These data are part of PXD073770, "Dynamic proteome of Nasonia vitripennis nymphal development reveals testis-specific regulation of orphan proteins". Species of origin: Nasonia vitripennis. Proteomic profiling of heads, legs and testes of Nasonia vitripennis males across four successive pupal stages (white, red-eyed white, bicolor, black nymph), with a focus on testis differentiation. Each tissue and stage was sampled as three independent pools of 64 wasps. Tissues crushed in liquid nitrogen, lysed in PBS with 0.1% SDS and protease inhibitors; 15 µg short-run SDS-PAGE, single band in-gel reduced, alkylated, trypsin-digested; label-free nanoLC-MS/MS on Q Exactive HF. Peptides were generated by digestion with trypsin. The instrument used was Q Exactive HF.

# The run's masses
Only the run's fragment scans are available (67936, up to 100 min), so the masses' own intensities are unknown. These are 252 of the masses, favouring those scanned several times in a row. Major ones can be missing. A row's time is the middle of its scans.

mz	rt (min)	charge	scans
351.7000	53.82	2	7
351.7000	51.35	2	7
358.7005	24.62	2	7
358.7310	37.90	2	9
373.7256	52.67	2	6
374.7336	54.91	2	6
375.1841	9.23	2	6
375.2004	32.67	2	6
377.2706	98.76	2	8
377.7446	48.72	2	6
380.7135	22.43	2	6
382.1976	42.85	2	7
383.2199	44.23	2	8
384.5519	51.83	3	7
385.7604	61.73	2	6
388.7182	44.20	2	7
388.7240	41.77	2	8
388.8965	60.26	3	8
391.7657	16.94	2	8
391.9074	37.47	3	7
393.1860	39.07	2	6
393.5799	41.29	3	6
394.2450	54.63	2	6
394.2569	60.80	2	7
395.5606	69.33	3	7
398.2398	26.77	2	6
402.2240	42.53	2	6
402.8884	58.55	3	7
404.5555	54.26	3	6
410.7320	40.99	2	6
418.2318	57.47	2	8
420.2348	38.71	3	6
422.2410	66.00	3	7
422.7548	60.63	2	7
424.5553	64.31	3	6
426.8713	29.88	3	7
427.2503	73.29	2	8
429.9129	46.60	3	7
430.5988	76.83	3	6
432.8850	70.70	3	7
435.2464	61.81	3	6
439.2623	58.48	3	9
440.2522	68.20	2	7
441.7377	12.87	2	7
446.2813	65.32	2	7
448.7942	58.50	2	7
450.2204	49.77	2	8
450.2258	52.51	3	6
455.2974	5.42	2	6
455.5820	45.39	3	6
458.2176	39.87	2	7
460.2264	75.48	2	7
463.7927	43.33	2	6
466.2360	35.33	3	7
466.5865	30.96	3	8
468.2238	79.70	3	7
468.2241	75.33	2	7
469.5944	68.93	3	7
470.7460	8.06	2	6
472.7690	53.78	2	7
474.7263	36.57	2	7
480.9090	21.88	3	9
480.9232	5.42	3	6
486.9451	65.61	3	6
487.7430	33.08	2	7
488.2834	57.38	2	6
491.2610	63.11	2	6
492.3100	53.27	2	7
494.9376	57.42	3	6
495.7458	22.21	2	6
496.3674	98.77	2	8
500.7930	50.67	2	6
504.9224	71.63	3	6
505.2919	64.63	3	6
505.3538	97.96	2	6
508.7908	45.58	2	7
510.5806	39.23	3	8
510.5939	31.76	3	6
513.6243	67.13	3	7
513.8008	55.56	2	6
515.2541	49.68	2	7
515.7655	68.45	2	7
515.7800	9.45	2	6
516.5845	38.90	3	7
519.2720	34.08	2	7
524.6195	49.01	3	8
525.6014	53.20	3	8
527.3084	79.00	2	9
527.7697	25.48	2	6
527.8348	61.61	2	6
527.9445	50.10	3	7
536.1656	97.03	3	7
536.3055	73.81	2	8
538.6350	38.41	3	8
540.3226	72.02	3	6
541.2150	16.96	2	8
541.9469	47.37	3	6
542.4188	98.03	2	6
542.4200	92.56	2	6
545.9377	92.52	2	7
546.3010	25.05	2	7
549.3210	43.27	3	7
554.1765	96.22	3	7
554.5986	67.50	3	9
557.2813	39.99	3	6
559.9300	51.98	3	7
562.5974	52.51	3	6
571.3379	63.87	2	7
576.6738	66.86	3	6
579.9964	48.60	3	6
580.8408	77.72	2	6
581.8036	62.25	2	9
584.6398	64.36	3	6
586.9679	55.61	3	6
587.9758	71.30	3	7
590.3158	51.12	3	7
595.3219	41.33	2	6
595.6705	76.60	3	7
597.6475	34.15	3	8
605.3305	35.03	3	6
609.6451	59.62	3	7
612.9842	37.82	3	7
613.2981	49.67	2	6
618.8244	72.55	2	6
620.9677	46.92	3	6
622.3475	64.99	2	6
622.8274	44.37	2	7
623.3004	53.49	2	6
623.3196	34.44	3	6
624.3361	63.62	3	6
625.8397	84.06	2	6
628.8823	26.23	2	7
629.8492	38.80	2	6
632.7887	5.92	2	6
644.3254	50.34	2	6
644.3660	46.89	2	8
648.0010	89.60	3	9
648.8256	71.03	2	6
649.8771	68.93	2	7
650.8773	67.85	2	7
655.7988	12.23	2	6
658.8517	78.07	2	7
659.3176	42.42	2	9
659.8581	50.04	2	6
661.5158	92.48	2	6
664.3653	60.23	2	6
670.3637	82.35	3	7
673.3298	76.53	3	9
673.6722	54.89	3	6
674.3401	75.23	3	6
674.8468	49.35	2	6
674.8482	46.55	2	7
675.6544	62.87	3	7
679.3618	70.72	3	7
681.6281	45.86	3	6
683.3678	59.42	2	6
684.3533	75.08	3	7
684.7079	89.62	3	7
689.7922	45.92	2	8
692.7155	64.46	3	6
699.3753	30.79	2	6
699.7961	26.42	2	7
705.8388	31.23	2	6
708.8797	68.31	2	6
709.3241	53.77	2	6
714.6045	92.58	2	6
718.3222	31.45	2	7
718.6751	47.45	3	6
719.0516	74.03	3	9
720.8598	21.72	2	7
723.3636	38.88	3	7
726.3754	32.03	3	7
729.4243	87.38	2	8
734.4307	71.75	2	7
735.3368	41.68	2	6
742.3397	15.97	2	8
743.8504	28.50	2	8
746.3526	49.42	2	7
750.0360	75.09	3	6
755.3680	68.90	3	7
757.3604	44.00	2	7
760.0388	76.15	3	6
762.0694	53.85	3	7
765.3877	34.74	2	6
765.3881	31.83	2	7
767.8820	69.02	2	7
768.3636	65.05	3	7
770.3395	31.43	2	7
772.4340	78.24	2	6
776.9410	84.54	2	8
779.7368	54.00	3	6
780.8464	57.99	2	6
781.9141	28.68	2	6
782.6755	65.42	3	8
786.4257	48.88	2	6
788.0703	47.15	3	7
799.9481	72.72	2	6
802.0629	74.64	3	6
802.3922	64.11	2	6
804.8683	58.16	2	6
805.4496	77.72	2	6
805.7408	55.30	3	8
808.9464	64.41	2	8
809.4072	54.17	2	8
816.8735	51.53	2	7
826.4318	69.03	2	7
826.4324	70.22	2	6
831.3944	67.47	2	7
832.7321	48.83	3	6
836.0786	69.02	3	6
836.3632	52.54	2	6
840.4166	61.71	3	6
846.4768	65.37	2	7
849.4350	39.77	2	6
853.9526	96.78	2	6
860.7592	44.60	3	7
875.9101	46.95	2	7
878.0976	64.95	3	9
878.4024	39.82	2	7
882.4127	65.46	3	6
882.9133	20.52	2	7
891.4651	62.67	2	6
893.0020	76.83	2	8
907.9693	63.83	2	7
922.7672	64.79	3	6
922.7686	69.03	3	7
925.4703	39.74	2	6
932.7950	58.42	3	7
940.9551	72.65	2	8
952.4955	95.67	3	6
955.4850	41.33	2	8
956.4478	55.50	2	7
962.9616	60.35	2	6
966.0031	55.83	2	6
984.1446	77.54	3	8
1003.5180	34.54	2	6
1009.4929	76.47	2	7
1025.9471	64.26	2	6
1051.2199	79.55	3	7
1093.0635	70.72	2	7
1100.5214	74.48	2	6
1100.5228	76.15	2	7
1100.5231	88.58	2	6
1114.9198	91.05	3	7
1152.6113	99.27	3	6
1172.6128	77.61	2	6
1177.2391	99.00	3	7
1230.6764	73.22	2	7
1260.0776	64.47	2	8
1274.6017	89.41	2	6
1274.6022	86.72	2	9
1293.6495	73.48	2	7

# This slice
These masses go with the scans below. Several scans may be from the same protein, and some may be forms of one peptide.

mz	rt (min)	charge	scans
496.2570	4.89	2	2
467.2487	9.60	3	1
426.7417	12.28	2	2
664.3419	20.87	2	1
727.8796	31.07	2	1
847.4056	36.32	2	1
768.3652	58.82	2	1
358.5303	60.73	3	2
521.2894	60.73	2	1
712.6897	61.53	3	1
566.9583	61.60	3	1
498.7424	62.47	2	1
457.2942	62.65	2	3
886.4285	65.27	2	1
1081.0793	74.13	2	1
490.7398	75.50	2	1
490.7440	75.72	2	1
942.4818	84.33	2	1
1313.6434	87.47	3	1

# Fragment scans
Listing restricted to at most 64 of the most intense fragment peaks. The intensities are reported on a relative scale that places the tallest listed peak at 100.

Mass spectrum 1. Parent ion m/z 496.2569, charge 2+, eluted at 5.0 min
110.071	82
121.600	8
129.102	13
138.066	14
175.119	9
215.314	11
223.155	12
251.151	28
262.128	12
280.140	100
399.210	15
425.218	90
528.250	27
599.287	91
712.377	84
Peptide call: AAHLAEHSR
Probability correct: 0.99
Alternatives: none
Assignments: 110.071 immonium H | 175.119 y(1) | 223.155 HL-CO internal | 251.151 HL internal | 262.128 b(3)-H2O | 280.140 b(3) | 399.210 y(3) | 425.218 y(7)^2 | 528.250 y(4) | 599.287 y(5) | 712.377 y(6)

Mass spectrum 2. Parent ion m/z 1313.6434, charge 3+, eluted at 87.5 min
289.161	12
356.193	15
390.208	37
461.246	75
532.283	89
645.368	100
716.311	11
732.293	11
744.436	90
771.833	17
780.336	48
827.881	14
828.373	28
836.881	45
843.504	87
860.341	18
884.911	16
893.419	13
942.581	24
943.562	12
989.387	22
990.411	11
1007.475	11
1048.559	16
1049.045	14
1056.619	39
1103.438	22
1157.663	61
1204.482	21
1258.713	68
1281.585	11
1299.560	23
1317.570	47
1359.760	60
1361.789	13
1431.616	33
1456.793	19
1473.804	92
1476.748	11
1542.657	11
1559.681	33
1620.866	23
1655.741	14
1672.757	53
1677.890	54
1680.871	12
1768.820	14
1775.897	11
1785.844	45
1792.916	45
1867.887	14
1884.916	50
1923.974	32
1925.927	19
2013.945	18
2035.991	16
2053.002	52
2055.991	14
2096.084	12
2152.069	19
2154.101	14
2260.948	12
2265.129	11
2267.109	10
Peptide call: not identified

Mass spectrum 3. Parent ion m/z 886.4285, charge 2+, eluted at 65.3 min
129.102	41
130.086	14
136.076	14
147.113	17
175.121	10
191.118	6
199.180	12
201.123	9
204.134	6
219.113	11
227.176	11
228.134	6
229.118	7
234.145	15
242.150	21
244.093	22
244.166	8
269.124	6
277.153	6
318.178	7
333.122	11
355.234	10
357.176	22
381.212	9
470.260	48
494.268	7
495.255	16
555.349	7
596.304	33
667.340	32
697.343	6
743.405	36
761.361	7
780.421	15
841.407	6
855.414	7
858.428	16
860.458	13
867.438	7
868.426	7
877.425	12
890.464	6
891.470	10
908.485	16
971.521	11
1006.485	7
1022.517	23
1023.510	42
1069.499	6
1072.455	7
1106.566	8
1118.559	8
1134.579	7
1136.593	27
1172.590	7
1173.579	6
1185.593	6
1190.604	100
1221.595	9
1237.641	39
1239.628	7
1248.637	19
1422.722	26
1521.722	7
Peptide call: TTM[Oxidation]GQTLDQLATNFSK
Probability correct: 0.99
Alternatives: none
Assignments: 129.102 y(1)-H2O | 130.086 y(1)-NH3 | 147.113 y(1) | 234.145 y(2) | 333.122 M[Oxidation]GQ internal | 357.176 LDQ internal | 381.212 y(3) | 470.260 LDQL internal | 495.255 y(4) | 596.304 y(5) | 667.340 y(6) | 780.421 y(7) | 877.425 p-H2O^2 | 890.464 y(8)-H2O | 908.485 y(8) | 1006.485 y(9)-NH3 | 1023.510 y(9) | 1136.593 y(10) | 1237.641 y(11) | 1422.722 y(13)
Further peaks fit a co-eluting peptide: FATDDSYLDPTNLNGK (2+, m/z 885.91): 204.134 y(2) | 219.113 b(2) | 318.178 y(3) | 743.405 y(7) | 858.428 y(8) | 971.521 y(9) | 1134.579 y(10)

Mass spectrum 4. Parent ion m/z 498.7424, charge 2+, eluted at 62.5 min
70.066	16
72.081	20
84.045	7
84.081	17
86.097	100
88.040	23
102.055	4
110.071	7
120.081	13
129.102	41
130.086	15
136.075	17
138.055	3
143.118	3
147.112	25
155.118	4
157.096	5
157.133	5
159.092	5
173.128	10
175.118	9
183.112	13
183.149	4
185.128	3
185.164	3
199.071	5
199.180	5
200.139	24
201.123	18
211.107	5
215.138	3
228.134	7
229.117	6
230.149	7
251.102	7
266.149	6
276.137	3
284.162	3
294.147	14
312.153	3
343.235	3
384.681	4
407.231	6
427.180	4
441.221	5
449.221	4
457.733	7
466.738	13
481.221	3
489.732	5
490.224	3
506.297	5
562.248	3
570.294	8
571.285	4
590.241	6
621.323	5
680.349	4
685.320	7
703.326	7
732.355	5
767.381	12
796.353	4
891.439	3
Peptide call: DLM[Oxidation]DVLM[Oxidation]K
Probability correct: 0.99
Alternatives: none
Assignments: 72.081 immonium V | 84.081 immonium K-NH3 | 86.097 immonium L/I | 88.040 a(1) | 129.102 y(1)-H2O | 130.086 y(1)-NH3 | 147.112 y(1) | 201.123 a(2) | 211.107 b(2)-H2O | 229.117 b(2) | 230.149 y(2)-CH4SO | 276.137 y(2)-H2O | 294.147 y(2) | 312.153 b(3)-CH4SO | 384.681 y(6)^2 | 407.231 y(3) | 427.180 b(4)-CH4SO | 441.221 y(7)^2 | 466.738 p-CH4SO^2 | 489.732 p-H2O^2 | 490.224 p-NH3^2 | 506.297 y(4) | 562.248 a(5) | 590.241 b(5) | 621.323 y(5) | 685.320 b(6)-H2O | 703.326 b(6)

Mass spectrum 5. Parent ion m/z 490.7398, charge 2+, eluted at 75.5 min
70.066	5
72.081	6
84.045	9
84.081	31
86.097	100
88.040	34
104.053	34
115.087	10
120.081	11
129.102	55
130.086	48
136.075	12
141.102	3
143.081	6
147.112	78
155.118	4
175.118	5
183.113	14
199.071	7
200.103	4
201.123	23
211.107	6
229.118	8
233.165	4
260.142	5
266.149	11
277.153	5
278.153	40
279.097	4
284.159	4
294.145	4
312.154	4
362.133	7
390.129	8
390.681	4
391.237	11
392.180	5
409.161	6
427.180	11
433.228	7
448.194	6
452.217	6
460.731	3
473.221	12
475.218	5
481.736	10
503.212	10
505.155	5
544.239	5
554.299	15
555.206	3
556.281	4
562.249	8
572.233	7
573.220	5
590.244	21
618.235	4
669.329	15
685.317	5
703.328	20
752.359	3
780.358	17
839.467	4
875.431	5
Against scan 4, this peptide measures about 16.01 Da lighter. Shared peaks include that scan's b(2), b(5), b(6) and y(1). Moved by the same mass, divided by the ion's charge: that scan's y(3) to 391.237, y(7)^2 to 433.228.
Peptide call: DLM[Oxidation]DVLMK
Probability correct: 0.60
Alternatives: GMHTYIMK (confidence 0.15); something else (confidence 0.25)
More than one sequence is compatible with the scan.
Assignments for the leading candidate: 72.081 immonium V | 84.081 immonium K-NH3 | 86.097 immonium L/I | 88.040 a(1) | 104.053 immonium M | 129.102 y(1)-H2O | 130.086 y(1)-NH3 | 147.112 y(1) | 201.123 a(2) | 211.107 b(2)-H2O | 229.118 b(2) | 260.142 y(2)-H2O | 278.153 y(2) | 312.154 b(3)-CH4SO | 391.237 y(3) | 427.180 b(4)-CH4SO | 433.228 y(7)^2 | 475.218 LM[Oxidation]DV internal | 481.736 p-H2O^2 | 562.249 a(5) | 572.233 b(5)-H2O | 590.244 b(5) | 685.317 b(6)-H2O | 703.328 b(6) | 752.359 y(6)

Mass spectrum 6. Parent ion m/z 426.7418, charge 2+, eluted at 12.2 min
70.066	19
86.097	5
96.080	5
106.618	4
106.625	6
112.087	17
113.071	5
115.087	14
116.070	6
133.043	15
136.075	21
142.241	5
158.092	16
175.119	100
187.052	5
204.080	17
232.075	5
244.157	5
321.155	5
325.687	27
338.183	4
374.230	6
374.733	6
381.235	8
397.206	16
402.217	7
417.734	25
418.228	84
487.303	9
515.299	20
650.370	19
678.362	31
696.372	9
Peptide call: RGSTLYR
Probability correct: 0.45
Alternatives: something else (confidence 0.55)
Assignments: 86.097 immonium L/I | 112.087 immonium R-NH3 | 136.075 immonium Y | 158.092 y(1)-NH3 | 175.119 y(1) | 321.155 y(2)-NH3 | 338.183 y(2) | 402.217 b(4) | 417.734 p-H2O^2 | 418.228 p-NH3^2 | 487.303 a(5) | 515.299 b(5) | 650.370 a(6) | 678.362 b(6) | 696.372 y(6)

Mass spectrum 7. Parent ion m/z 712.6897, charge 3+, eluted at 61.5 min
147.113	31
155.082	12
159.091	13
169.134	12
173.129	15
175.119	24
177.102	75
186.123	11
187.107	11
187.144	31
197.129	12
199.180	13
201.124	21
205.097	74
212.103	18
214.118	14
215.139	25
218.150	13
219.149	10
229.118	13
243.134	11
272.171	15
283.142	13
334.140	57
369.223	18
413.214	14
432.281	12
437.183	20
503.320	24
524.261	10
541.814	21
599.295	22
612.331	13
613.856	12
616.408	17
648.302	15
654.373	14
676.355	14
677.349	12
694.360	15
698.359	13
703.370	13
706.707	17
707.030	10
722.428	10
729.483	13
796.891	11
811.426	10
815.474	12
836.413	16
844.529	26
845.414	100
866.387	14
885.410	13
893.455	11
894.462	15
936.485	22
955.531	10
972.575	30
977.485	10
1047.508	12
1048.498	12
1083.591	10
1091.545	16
Peptide call: GFEIPNEGSSGHLLVWHEK
Probability correct: 0.90
Alternatives: none
Assignments: 147.113 y(1) | 159.091 immonium W | 177.102 a(2) | 205.097 b(2) | 334.140 b(3) | 413.214 y(3) | 599.295 y(4) | 698.359 y(5) | 796.891 y(14)^2 | 836.413 y(15)-H2O^2 | 845.414 y(15)^2 | 893.455 y(16)-NH3^2

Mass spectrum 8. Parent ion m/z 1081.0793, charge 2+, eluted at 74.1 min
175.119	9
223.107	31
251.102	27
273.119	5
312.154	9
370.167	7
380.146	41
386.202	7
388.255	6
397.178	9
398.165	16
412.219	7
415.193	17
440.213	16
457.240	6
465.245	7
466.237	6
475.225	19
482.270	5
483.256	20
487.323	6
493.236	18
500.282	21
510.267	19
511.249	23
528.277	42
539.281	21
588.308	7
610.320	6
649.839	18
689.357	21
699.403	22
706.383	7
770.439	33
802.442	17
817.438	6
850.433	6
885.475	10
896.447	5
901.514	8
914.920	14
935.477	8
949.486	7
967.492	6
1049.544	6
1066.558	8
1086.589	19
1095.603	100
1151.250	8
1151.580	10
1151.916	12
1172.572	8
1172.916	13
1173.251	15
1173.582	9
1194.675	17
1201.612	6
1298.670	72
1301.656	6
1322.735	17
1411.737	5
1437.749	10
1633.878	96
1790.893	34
Peptide call: AAGTNIPVDGAVPLDAPDVAAVK
Probability correct: 0.99
Alternatives: none
Assignments: 273.119 GTN internal | 312.154 PVD internal | 386.202 GTNI internal | 388.255 y(4) | 398.165 b(5)-NH3 | 415.193 b(5) | 440.213 PVDGA internal | 487.323 y(5) | 500.282 a(6) | 510.267 b(6)-H2O | 511.249 b(6)-NH3 | 528.277 b(6) | 539.281 PVDGAV internal | 699.403 y(7) | 706.383 b(8)-H2O | 770.439 y(8) | 817.438 y(17)^2 | 885.475 y(9) | 896.447 b(10) | 967.492 b(11) | 1066.558 b(12) | 1095.603 y(11) | 1194.675 y(12) | 1322.735 y(14) | 1437.749 y(15) | 1633.878 y(17)

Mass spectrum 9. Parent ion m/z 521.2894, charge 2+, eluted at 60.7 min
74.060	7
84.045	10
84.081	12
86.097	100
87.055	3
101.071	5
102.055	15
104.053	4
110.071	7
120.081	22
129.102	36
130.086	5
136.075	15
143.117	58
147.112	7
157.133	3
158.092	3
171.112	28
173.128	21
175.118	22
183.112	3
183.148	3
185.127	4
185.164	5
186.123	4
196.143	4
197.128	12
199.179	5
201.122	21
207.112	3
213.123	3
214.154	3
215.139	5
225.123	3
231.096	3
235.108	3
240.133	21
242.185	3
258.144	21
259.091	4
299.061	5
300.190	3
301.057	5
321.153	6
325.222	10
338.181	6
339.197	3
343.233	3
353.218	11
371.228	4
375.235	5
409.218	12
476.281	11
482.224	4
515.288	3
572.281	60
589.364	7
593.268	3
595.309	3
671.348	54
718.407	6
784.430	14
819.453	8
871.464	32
Peptide call: GLSLVYAYR
Probability correct: 0.99
Alternatives: none
Assignments: 86.097 immonium L/I | 136.075 immonium Y | 143.117 a(2) | 158.092 y(1)-NH3 | 171.112 b(2) | 173.128 LS-CO internal | 175.118 y(1) | 183.112 LS-H2O internal | 201.122 LS internal | 207.112 YA-CO internal | 235.108 YA internal | 240.133 b(3)-H2O | 258.144 b(3) | 300.190 SLV internal | 321.153 y(2)-NH3 | 338.181 y(2) | 343.233 a(4) | 353.218 b(4)-H2O | 371.228 b(4) | 409.218 y(3) | 572.281 y(4) | 671.348 y(5) | 784.430 y(6) | 871.464 y(7)
Further peaks fit a co-eluting peptide: QLEELKTELTSLR (3+, m/z 520.63): 375.235 y(3) | 476.281 y(4) | 589.364 y(5) | 718.407 y(6) | 819.453 y(7)

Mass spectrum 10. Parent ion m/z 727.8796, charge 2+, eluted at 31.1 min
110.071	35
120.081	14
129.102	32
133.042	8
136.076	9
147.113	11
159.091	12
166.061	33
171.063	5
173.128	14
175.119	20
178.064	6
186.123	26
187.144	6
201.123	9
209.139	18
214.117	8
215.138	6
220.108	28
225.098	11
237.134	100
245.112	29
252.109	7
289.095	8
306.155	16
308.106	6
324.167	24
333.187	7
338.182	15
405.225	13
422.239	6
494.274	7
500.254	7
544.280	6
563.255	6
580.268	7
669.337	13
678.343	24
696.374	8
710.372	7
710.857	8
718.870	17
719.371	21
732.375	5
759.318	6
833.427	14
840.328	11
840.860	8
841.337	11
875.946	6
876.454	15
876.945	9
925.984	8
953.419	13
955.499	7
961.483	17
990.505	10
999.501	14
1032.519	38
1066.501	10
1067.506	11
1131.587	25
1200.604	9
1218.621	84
Peptide call: VHSVAQTNWVASR
Probability correct: 0.99
Alternatives: none
Assignments: 110.071 immonium H | 159.091 immonium W | 175.119 y(1) | 209.139 a(2) | 225.098 HS internal | 237.134 b(2) | 306.155 b(3)-H2O | 324.167 b(3) | 333.187 y(3) | 405.225 b(4)-H2O | 494.274 b(5) | 669.337 y(12)-H2O^2 | 678.343 y(12)^2 | 718.870 p-H2O^2 | 719.371 p-NH3^2 | 732.375 y(6) | 833.427 y(7) | 961.483 y(8) | 1032.519 y(9) | 1131.587 y(10) | 1200.604 y(11)-H2O | 1218.621 y(11)

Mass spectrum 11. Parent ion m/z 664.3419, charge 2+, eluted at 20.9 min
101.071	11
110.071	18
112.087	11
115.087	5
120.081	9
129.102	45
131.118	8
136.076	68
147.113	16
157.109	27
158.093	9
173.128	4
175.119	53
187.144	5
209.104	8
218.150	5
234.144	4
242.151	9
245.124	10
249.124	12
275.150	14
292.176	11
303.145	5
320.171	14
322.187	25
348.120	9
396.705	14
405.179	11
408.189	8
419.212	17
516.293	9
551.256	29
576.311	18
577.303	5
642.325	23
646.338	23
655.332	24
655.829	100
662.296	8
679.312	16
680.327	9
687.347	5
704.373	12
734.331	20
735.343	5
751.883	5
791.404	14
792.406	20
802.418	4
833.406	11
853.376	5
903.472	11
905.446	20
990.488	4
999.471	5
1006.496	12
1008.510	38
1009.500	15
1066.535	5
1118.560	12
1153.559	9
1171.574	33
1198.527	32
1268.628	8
Peptide call: RYPVTGQTYSR
Probability correct: 0.99
Alternatives: none
Assignments: 101.071 immonium Q | 112.087 immonium R-NH3 | 136.076 immonium Y | 157.109 y(1)-H2O | 158.093 y(1)-NH3 | 175.119 y(1) | 245.124 y(2)-NH3 | 292.176 a(2) | 303.145 b(2)-NH3 | 320.171 b(2) | 408.189 y(3)-NH3 | 516.293 b(4) | 655.332 p-H2O^2 | 655.829 p-NH3^2 | 802.418 b(7) | 903.472 b(8) | 990.488 y(9)-H2O | 1008.510 y(9) | 1066.535 b(9) | 1153.559 b(10) | 1171.574 y(10)

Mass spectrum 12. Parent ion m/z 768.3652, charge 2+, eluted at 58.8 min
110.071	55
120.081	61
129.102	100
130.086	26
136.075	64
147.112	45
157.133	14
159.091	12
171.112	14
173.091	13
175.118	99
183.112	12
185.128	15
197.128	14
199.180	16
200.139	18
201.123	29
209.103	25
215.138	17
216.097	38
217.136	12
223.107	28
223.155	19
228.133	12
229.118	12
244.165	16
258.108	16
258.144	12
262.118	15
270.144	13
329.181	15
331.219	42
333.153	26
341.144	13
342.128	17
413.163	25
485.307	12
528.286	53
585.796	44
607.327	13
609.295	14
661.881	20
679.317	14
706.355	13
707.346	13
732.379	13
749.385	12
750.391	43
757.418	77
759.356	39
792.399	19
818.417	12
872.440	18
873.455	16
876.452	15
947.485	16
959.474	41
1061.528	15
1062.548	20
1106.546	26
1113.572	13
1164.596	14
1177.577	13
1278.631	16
Peptide call: QETAFSDPSDLVAR
Probability correct: 0.90
Alternatives: none
Assignments: 120.081 immonium F | 175.118 y(1) | 258.108 b(2) | 341.144 b(3)-H2O | 342.128 b(3)-NH3 | 413.163 b(4)-NH3 | 757.418 y(7) | 759.356 p-H2O^2 | 872.440 y(8) | 959.474 y(9) | 1106.546 y(10) | 1177.577 y(11) | 1278.631 y(12)

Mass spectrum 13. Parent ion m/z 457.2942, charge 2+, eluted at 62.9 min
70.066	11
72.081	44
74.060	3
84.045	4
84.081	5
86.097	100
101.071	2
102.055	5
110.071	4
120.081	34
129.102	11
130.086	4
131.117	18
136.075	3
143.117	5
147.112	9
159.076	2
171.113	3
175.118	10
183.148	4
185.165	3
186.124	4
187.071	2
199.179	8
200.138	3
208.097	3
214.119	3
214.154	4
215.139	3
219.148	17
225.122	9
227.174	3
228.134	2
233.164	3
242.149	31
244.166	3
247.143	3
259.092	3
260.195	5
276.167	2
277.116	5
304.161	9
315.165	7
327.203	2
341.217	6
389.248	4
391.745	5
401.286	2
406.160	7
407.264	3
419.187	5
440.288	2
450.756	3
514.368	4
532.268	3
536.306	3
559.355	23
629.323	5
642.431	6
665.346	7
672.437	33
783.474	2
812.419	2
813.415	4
Peptide call: LQIGLLTR
Probability correct: 0.85
Alternatives: LQLLWLK (confidence 0.10)
More than one sequence is compatible with the scan.
Assignments for the leading candidate: 74.060 immonium T | 84.045 immonium Q-NH3 | 86.097 immonium L/I | 101.071 immonium Q | 143.117 IG-CO internal | 171.113 IG internal | 175.118 y(1) | 199.179 LL-CO internal | 214.154 a(2) | 215.139 LT internal | 225.122 b(2)-NH3 | 227.174 LL internal | 242.149 b(2) | 276.167 y(2) | 389.248 y(3) | 391.745 y(7)-H2O^2 | 559.355 y(5) | 672.437 y(6) | 783.474 y(7)-NH3
Further peaks fit a co-eluting peptide: VFEEFLK (2+, m/z 456.25): 147.112 y(1) | 247.143 b(2) | 260.195 y(2) | 407.264 y(3) | 536.306 y(4) | 665.346 y(5) | 812.419 y(6)

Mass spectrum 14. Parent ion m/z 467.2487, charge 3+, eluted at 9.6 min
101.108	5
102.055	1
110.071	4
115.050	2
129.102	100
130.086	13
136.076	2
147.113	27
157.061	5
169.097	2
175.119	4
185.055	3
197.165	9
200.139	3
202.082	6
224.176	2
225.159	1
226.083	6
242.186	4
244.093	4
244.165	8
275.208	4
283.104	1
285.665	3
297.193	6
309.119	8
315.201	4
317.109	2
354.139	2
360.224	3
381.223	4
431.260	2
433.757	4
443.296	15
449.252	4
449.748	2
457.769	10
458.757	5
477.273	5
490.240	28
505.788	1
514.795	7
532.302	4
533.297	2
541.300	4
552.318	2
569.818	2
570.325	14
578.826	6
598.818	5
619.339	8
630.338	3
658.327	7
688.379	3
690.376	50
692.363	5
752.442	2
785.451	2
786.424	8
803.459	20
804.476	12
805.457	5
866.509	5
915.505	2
Peptide call: ENGAIYDKKPHK
Probability correct: 0.99
Alternatives: none
Assignments: 101.108 immonium K | 102.055 a(1) | 110.071 immonium H | 129.102 y(1)-H2O | 130.086 y(1)-NH3 | 136.076 immonium Y | 147.113 y(1) | 226.083 b(2)-H2O | 244.093 b(2) | 283.104 b(3)-H2O | 354.139 b(4)-H2O | 381.223 y(3) | 449.252 y(7)-H2O^2 | 449.748 y(7)-NH3^2 | 505.788 y(8)-H2O^2 | 514.795 y(8)^2 | 569.818 y(10)-H2O^2 | 578.826 y(10)^2 | 752.442 y(6) | 915.505 y(7)
Further peaks fit a co-eluting peptide: SNDQSPAKPASPAK (3+, m/z 466.57): 202.082 b(2) | 315.201 y(3) | 317.109 b(3) | 570.325 y(6) | 866.509 y(9)

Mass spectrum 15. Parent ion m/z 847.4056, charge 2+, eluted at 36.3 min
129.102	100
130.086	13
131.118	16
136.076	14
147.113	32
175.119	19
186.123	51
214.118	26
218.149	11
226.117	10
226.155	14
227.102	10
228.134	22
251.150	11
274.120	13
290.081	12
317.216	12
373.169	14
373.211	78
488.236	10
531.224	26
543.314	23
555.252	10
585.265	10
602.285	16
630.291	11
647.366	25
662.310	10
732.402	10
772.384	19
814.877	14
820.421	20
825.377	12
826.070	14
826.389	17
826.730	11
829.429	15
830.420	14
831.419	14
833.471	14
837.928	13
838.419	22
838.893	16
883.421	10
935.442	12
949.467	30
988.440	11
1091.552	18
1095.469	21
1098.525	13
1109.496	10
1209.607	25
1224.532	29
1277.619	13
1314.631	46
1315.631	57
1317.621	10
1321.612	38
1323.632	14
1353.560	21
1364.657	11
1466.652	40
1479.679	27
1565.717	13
Peptide call: KVLEEC[Carbamidomethyl]YGINDPEK
Probability correct: 0.99
Alternatives: none
Assignments: 129.102 y(1)-H2O | 130.086 y(1)-NH3 | 136.076 immonium Y | 147.113 y(1) | 373.211 y(3) | 488.236 y(4) | 602.285 y(5) | 772.384 y(7) | 838.419 p-H2O^2 | 838.893 p-NH3^2 | 935.442 y(8) | 1095.469 y(9) | 1224.532 y(10) | 1321.612 b(11) | 1353.560 y(11) | 1466.652 y(12) | 1565.717 y(13)

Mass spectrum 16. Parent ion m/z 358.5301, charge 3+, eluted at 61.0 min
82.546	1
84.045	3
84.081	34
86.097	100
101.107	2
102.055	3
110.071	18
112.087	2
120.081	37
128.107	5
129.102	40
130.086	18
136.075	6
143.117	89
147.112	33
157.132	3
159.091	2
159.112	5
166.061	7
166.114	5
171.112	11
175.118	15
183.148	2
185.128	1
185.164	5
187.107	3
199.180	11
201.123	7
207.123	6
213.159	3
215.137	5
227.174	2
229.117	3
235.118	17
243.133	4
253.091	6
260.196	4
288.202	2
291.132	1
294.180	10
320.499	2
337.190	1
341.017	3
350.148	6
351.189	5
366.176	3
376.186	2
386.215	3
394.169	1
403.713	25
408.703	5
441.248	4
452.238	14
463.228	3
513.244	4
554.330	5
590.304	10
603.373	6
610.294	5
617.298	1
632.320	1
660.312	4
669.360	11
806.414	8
Peptide call: GLPHDLFFK
Probability correct: 0.99
Alternatives: none
Assignments: 84.081 immonium K-NH3 | 86.097 immonium L/I | 101.107 immonium K | 110.071 immonium H | 120.081 immonium F | 129.102 y(1)-H2O | 130.086 y(1)-NH3 | 143.117 a(2) | 147.112 y(1) | 171.112 b(2) | 201.123 DL-CO internal | 207.123 PH-CO internal | 229.117 DL internal | 235.118 PH internal | 253.091 HD internal | 294.180 y(2) | 366.176 HDL internal | 376.186 DLF internal | 403.713 y(6)^2 | 441.248 y(3) | 452.238 y(7)^2 | 463.228 LPHD internal | 513.244 HDLF internal | 554.330 y(4) | 610.294 PHDLF internal | 669.360 y(5) | 806.414 y(6)

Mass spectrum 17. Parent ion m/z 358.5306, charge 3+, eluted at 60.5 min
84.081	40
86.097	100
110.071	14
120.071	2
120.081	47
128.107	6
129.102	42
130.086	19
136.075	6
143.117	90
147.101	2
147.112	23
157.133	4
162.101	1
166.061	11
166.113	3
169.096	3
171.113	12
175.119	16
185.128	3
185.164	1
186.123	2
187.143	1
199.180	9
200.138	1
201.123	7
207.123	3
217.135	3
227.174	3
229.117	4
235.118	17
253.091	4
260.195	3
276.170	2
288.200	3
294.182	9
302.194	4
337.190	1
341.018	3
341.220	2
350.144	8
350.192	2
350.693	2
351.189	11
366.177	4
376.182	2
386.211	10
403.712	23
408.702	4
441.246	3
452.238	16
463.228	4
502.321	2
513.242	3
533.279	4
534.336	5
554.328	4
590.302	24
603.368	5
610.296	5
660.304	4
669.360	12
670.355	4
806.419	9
Same precursor as scan 16 and at about the same time. Shared peaks include that scan's y(1), y(2), y(3), y(4), y(5), y(6), y(6)^2 and y(7)^2.
Peptide call: GLPHDLFFK
Probability correct: 0.99
Alternatives: none
Assignments: 84.081 immonium K-NH3 | 86.097 immonium L/I | 110.071 immonium H | 120.081 immonium F | 129.102 y(1)-H2O | 130.086 y(1)-NH3 | 143.117 a(2) | 147.112 y(1) | 171.113 b(2) | 201.123 DL-CO internal | 207.123 PH-CO internal | 229.117 DL internal | 235.118 PH internal | 253.091 HD internal | 276.170 y(2)-H2O | 294.182 y(2) | 350.144 PHD internal | 366.177 HDL internal | 403.712 y(6)^2 | 441.246 y(3) | 452.238 y(7)^2 | 463.228 LPHD internal | 513.242 HDLF internal | 554.328 y(4) | 610.296 PHDLF internal | 669.360 y(5) | 806.419 y(6)

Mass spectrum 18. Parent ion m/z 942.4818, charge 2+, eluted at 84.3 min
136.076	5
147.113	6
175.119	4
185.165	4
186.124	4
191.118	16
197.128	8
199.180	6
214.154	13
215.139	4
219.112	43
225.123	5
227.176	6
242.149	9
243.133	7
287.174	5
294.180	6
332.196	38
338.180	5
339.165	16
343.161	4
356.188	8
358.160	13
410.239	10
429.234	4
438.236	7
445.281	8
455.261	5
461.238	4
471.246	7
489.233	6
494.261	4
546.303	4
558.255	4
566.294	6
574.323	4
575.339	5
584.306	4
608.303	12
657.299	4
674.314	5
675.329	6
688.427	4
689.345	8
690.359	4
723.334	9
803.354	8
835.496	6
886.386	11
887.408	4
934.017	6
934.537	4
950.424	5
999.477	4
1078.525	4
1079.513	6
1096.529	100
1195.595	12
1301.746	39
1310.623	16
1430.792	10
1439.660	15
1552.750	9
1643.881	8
Peptide call: AFILEDVPLYDNAEFK
Probability correct: 0.90
Alternatives: none
Assignments: 136.076 immonium Y | 147.113 y(1) | 191.118 a(2) | 197.128 VP internal | 199.180 IL-CO internal | 215.139 LE-CO internal | 219.112 b(2) | 225.123 LE-H2O internal | 227.176 IL internal | 243.133 LE internal | 294.180 y(2) | 332.196 b(3) | 358.160 LED internal | 445.281 b(4) | 471.246 ILED internal | 489.233 PLYD internal | 494.261 y(4) | 574.323 b(5) | 608.303 y(5) | 674.314 PLYDNA internal | 689.345 b(6) | 723.334 y(6) | 886.386 y(7) | 999.477 y(8) | 1078.525 y(9)-H2O | 1096.529 y(9) | 1195.595 y(10) | 1310.623 y(11) | 1439.660 y(12) | 1552.750 y(13)
Further peaks fit a co-eluting peptide: QINVEPANALFLTDVIK (2+, m/z 943.03): 242.149 b(2) | 455.261 b(4) | 575.339 y(5) | 584.306 b(5) | 688.427 y(6) | 835.496 y(7) | 1301.746 y(12) | 1430.792 y(13)

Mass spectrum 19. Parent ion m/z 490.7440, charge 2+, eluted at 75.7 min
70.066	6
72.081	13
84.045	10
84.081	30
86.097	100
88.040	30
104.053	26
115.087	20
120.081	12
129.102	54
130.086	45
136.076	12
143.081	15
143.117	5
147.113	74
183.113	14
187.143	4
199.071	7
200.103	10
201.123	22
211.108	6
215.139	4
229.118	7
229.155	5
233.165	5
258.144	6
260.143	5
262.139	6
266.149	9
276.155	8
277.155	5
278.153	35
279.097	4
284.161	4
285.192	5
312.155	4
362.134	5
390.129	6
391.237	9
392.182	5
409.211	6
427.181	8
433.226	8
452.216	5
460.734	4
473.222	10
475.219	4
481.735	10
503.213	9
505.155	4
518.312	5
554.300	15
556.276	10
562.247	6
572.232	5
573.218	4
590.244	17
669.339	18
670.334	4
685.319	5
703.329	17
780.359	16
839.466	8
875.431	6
Relative to scan 4, this peptide measures about 16.00 Da lighter. The peaks in common include scan 4's b(2), b(5), b(6) and y(1). Moved by the same mass, divided by the ion's charge: scan 4's y(2) to 278.153, y(3) to 391.237, y(7)^2 to 433.226.
Peptide call: DLM[Oxidation]DVLMK
Probability correct: 0.98
Alternatives: none
Assignments: 72.081 immonium V | 84.081 immonium K-NH3 | 86.097 immonium L/I | 88.040 a(1) | 104.053 immonium M | 129.102 y(1)-H2O | 130.086 y(1)-NH3 | 147.113 y(1) | 201.123 a(2) | 211.108 b(2)-H2O | 229.118 b(2) | 260.143 y(2)-H2O | 278.153 y(2) | 312.155 b(3)-CH4SO | 362.134 M[Oxidation]DV internal | 391.237 y(3) | 427.181 b(4)-CH4SO | 433.226 y(7)^2 | 475.219 LM[Oxidation]DV internal | 481.735 p-H2O^2 | 572.232 b(5)-H2O | 590.244 b(5) | 685.319 b(6)-H2O | 703.329 b(6)
Further peaks fit a co-eluting peptide: AAGLLFFDK (2+, m/z 491.27): 143.081 b(2) | 200.103 b(3) | 262.139 y(2) | 409.211 y(3) | 556.276 y(4) | 839.466 y(7)

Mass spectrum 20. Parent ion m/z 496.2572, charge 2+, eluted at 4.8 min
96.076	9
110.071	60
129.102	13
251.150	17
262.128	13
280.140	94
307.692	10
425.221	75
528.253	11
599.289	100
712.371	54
Same precursor as scan 1 and at about the same time. The peaks in common include scan 1's b(3), y(4), y(5), y(6) and y(7)^2.
Peptide call: AAHLAEHSR
Probability correct: 0.99
Alternatives: none
Assignments: 110.071 immonium H | 251.150 HL internal | 262.128 b(3)-H2O | 280.140 b(3) | 425.221 y(7)^2 | 528.253 y(4) | 599.289 y(5) | 712.371 y(6)

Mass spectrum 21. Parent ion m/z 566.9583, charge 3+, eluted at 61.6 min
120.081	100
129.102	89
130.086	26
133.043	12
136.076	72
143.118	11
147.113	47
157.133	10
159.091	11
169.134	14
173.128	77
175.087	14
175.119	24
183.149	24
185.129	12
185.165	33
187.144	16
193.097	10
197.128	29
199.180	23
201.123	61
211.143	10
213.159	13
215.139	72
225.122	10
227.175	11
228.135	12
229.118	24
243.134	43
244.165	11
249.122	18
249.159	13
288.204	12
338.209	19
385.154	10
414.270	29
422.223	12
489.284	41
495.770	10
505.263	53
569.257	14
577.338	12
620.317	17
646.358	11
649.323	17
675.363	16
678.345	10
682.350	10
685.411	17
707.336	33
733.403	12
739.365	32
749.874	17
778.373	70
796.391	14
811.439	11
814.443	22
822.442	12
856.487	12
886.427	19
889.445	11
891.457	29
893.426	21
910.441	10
Peptide call: SLSDDKELSFYPGIK
Probability correct: 0.90
Alternatives: none
Assignments: 120.081 immonium F | 129.102 y(1)-H2O | 130.086 y(1)-NH3 | 136.076 immonium Y | 147.113 y(1) | 173.128 a(2) | 201.123 b(2) | 414.270 y(4) | 577.338 y(5) | 749.874 y(13)^2 | 811.439 y(7)

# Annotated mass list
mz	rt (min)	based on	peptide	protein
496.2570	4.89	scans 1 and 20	AAHLAEHSR	Cuticle protein 6 (A0A7M7HD28)
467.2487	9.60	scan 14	ENGAIYDKKPHK	Iron-binding zinc finger CDGSH type domain-containing protein (A0A7M7LNE9)
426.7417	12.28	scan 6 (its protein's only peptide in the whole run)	RGSTLYR (only a guess)	Histone H4 (A0A7M7LIQ9), if the peptide is right (rests on one peptide)
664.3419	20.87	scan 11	RYPVTGQTYSR	Adenylosuccinate lyase (A0A7M7LMV5)
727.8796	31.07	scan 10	VHSVAQTNWVASR	Farnesyl pyrophosphate synthase (A0A7M7QIS0)
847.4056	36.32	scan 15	KVLEEC[Carbamidomethyl]YGINDPEK	Farnesyl pyrophosphate synthase (A0A7M7QIS0)
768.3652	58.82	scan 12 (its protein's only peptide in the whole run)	QETAFSDPSDLVAR	Protein TAPT1 homolog (A0A7M7PX84) (rests on one peptide)
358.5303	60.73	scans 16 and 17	GLPHDLFFK	Farnesyl pyrophosphate synthase (A0A7M7QIS0)
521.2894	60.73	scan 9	GLSLVYAYR	Farnesyl pyrophosphate synthase (A0A7M7QIS0)
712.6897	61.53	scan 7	GFEIPNEGSSGHLLVWHEK	Actin-related protein 2/3 complex subunit 5 (A0A7M7LUL6)
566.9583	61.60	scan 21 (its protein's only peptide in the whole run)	SLSDDKELSFYPGIK	Ubiquitin-like domain-containing protein (A0A7M7G287) (rests on one peptide)
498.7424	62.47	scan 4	DLM[Oxidation]DVLM[Oxidation]K	Actin-related protein 2/3 complex subunit 5 (A0A7M7LUL6)
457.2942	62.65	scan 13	LQIGLLTR	Selenoprotein M (A0A7M7G361)
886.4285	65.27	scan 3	TTM[Oxidation]GQTLDQLATNFSK	Farnesyl pyrophosphate synthase (A0A7M7QIS0)
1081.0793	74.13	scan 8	AAGTNIPVDGAVPLDAPDVAAVK	Cuticle protein 6 (A0A7M7HD28)
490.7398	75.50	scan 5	DLM[Oxidation]DVLMK (uncertain)	Actin-related protein 2/3 complex subunit 5 (A0A7M7LUL6), if the peptide is right
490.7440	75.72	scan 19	DLM[Oxidation]DVLMK	Actin-related protein 2/3 complex subunit 5 (A0A7M7LUL6)
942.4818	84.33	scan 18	AFILEDVPLYDNAEFK	Selenoprotein M (A0A7M7G361)
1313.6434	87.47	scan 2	not assigned	-

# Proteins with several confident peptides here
- Scans 1, 8 and 20: 2 peptides of Cuticle protein 6 (103316959, A0A7M7HD28). These scans cover residues 89-120 of its 334 residues.
- Scans 3, 9, 10, 15, 16 and 17: 5 peptides of Farnesyl pyrophosphate synthase (A0A7M7QIS0). These scans cover residues 50-62, 111-119, 217-232, 335-348 and 386-394 of its 404 residues.
- Scans 4, 7 and 19: 2 peptides of Actin-related protein 2/3 complex subunit 5 (A0A7M7LUL6). These scans cover residues 109-116 and 121-139 of its 159 residues. Scan 5 may belong here too.
- Scans 13 and 18: 2 peptides of Selenoprotein M (100113569, A0A7M7G361). These scans cover residues 51-66 and 88-95 of its 117 residues.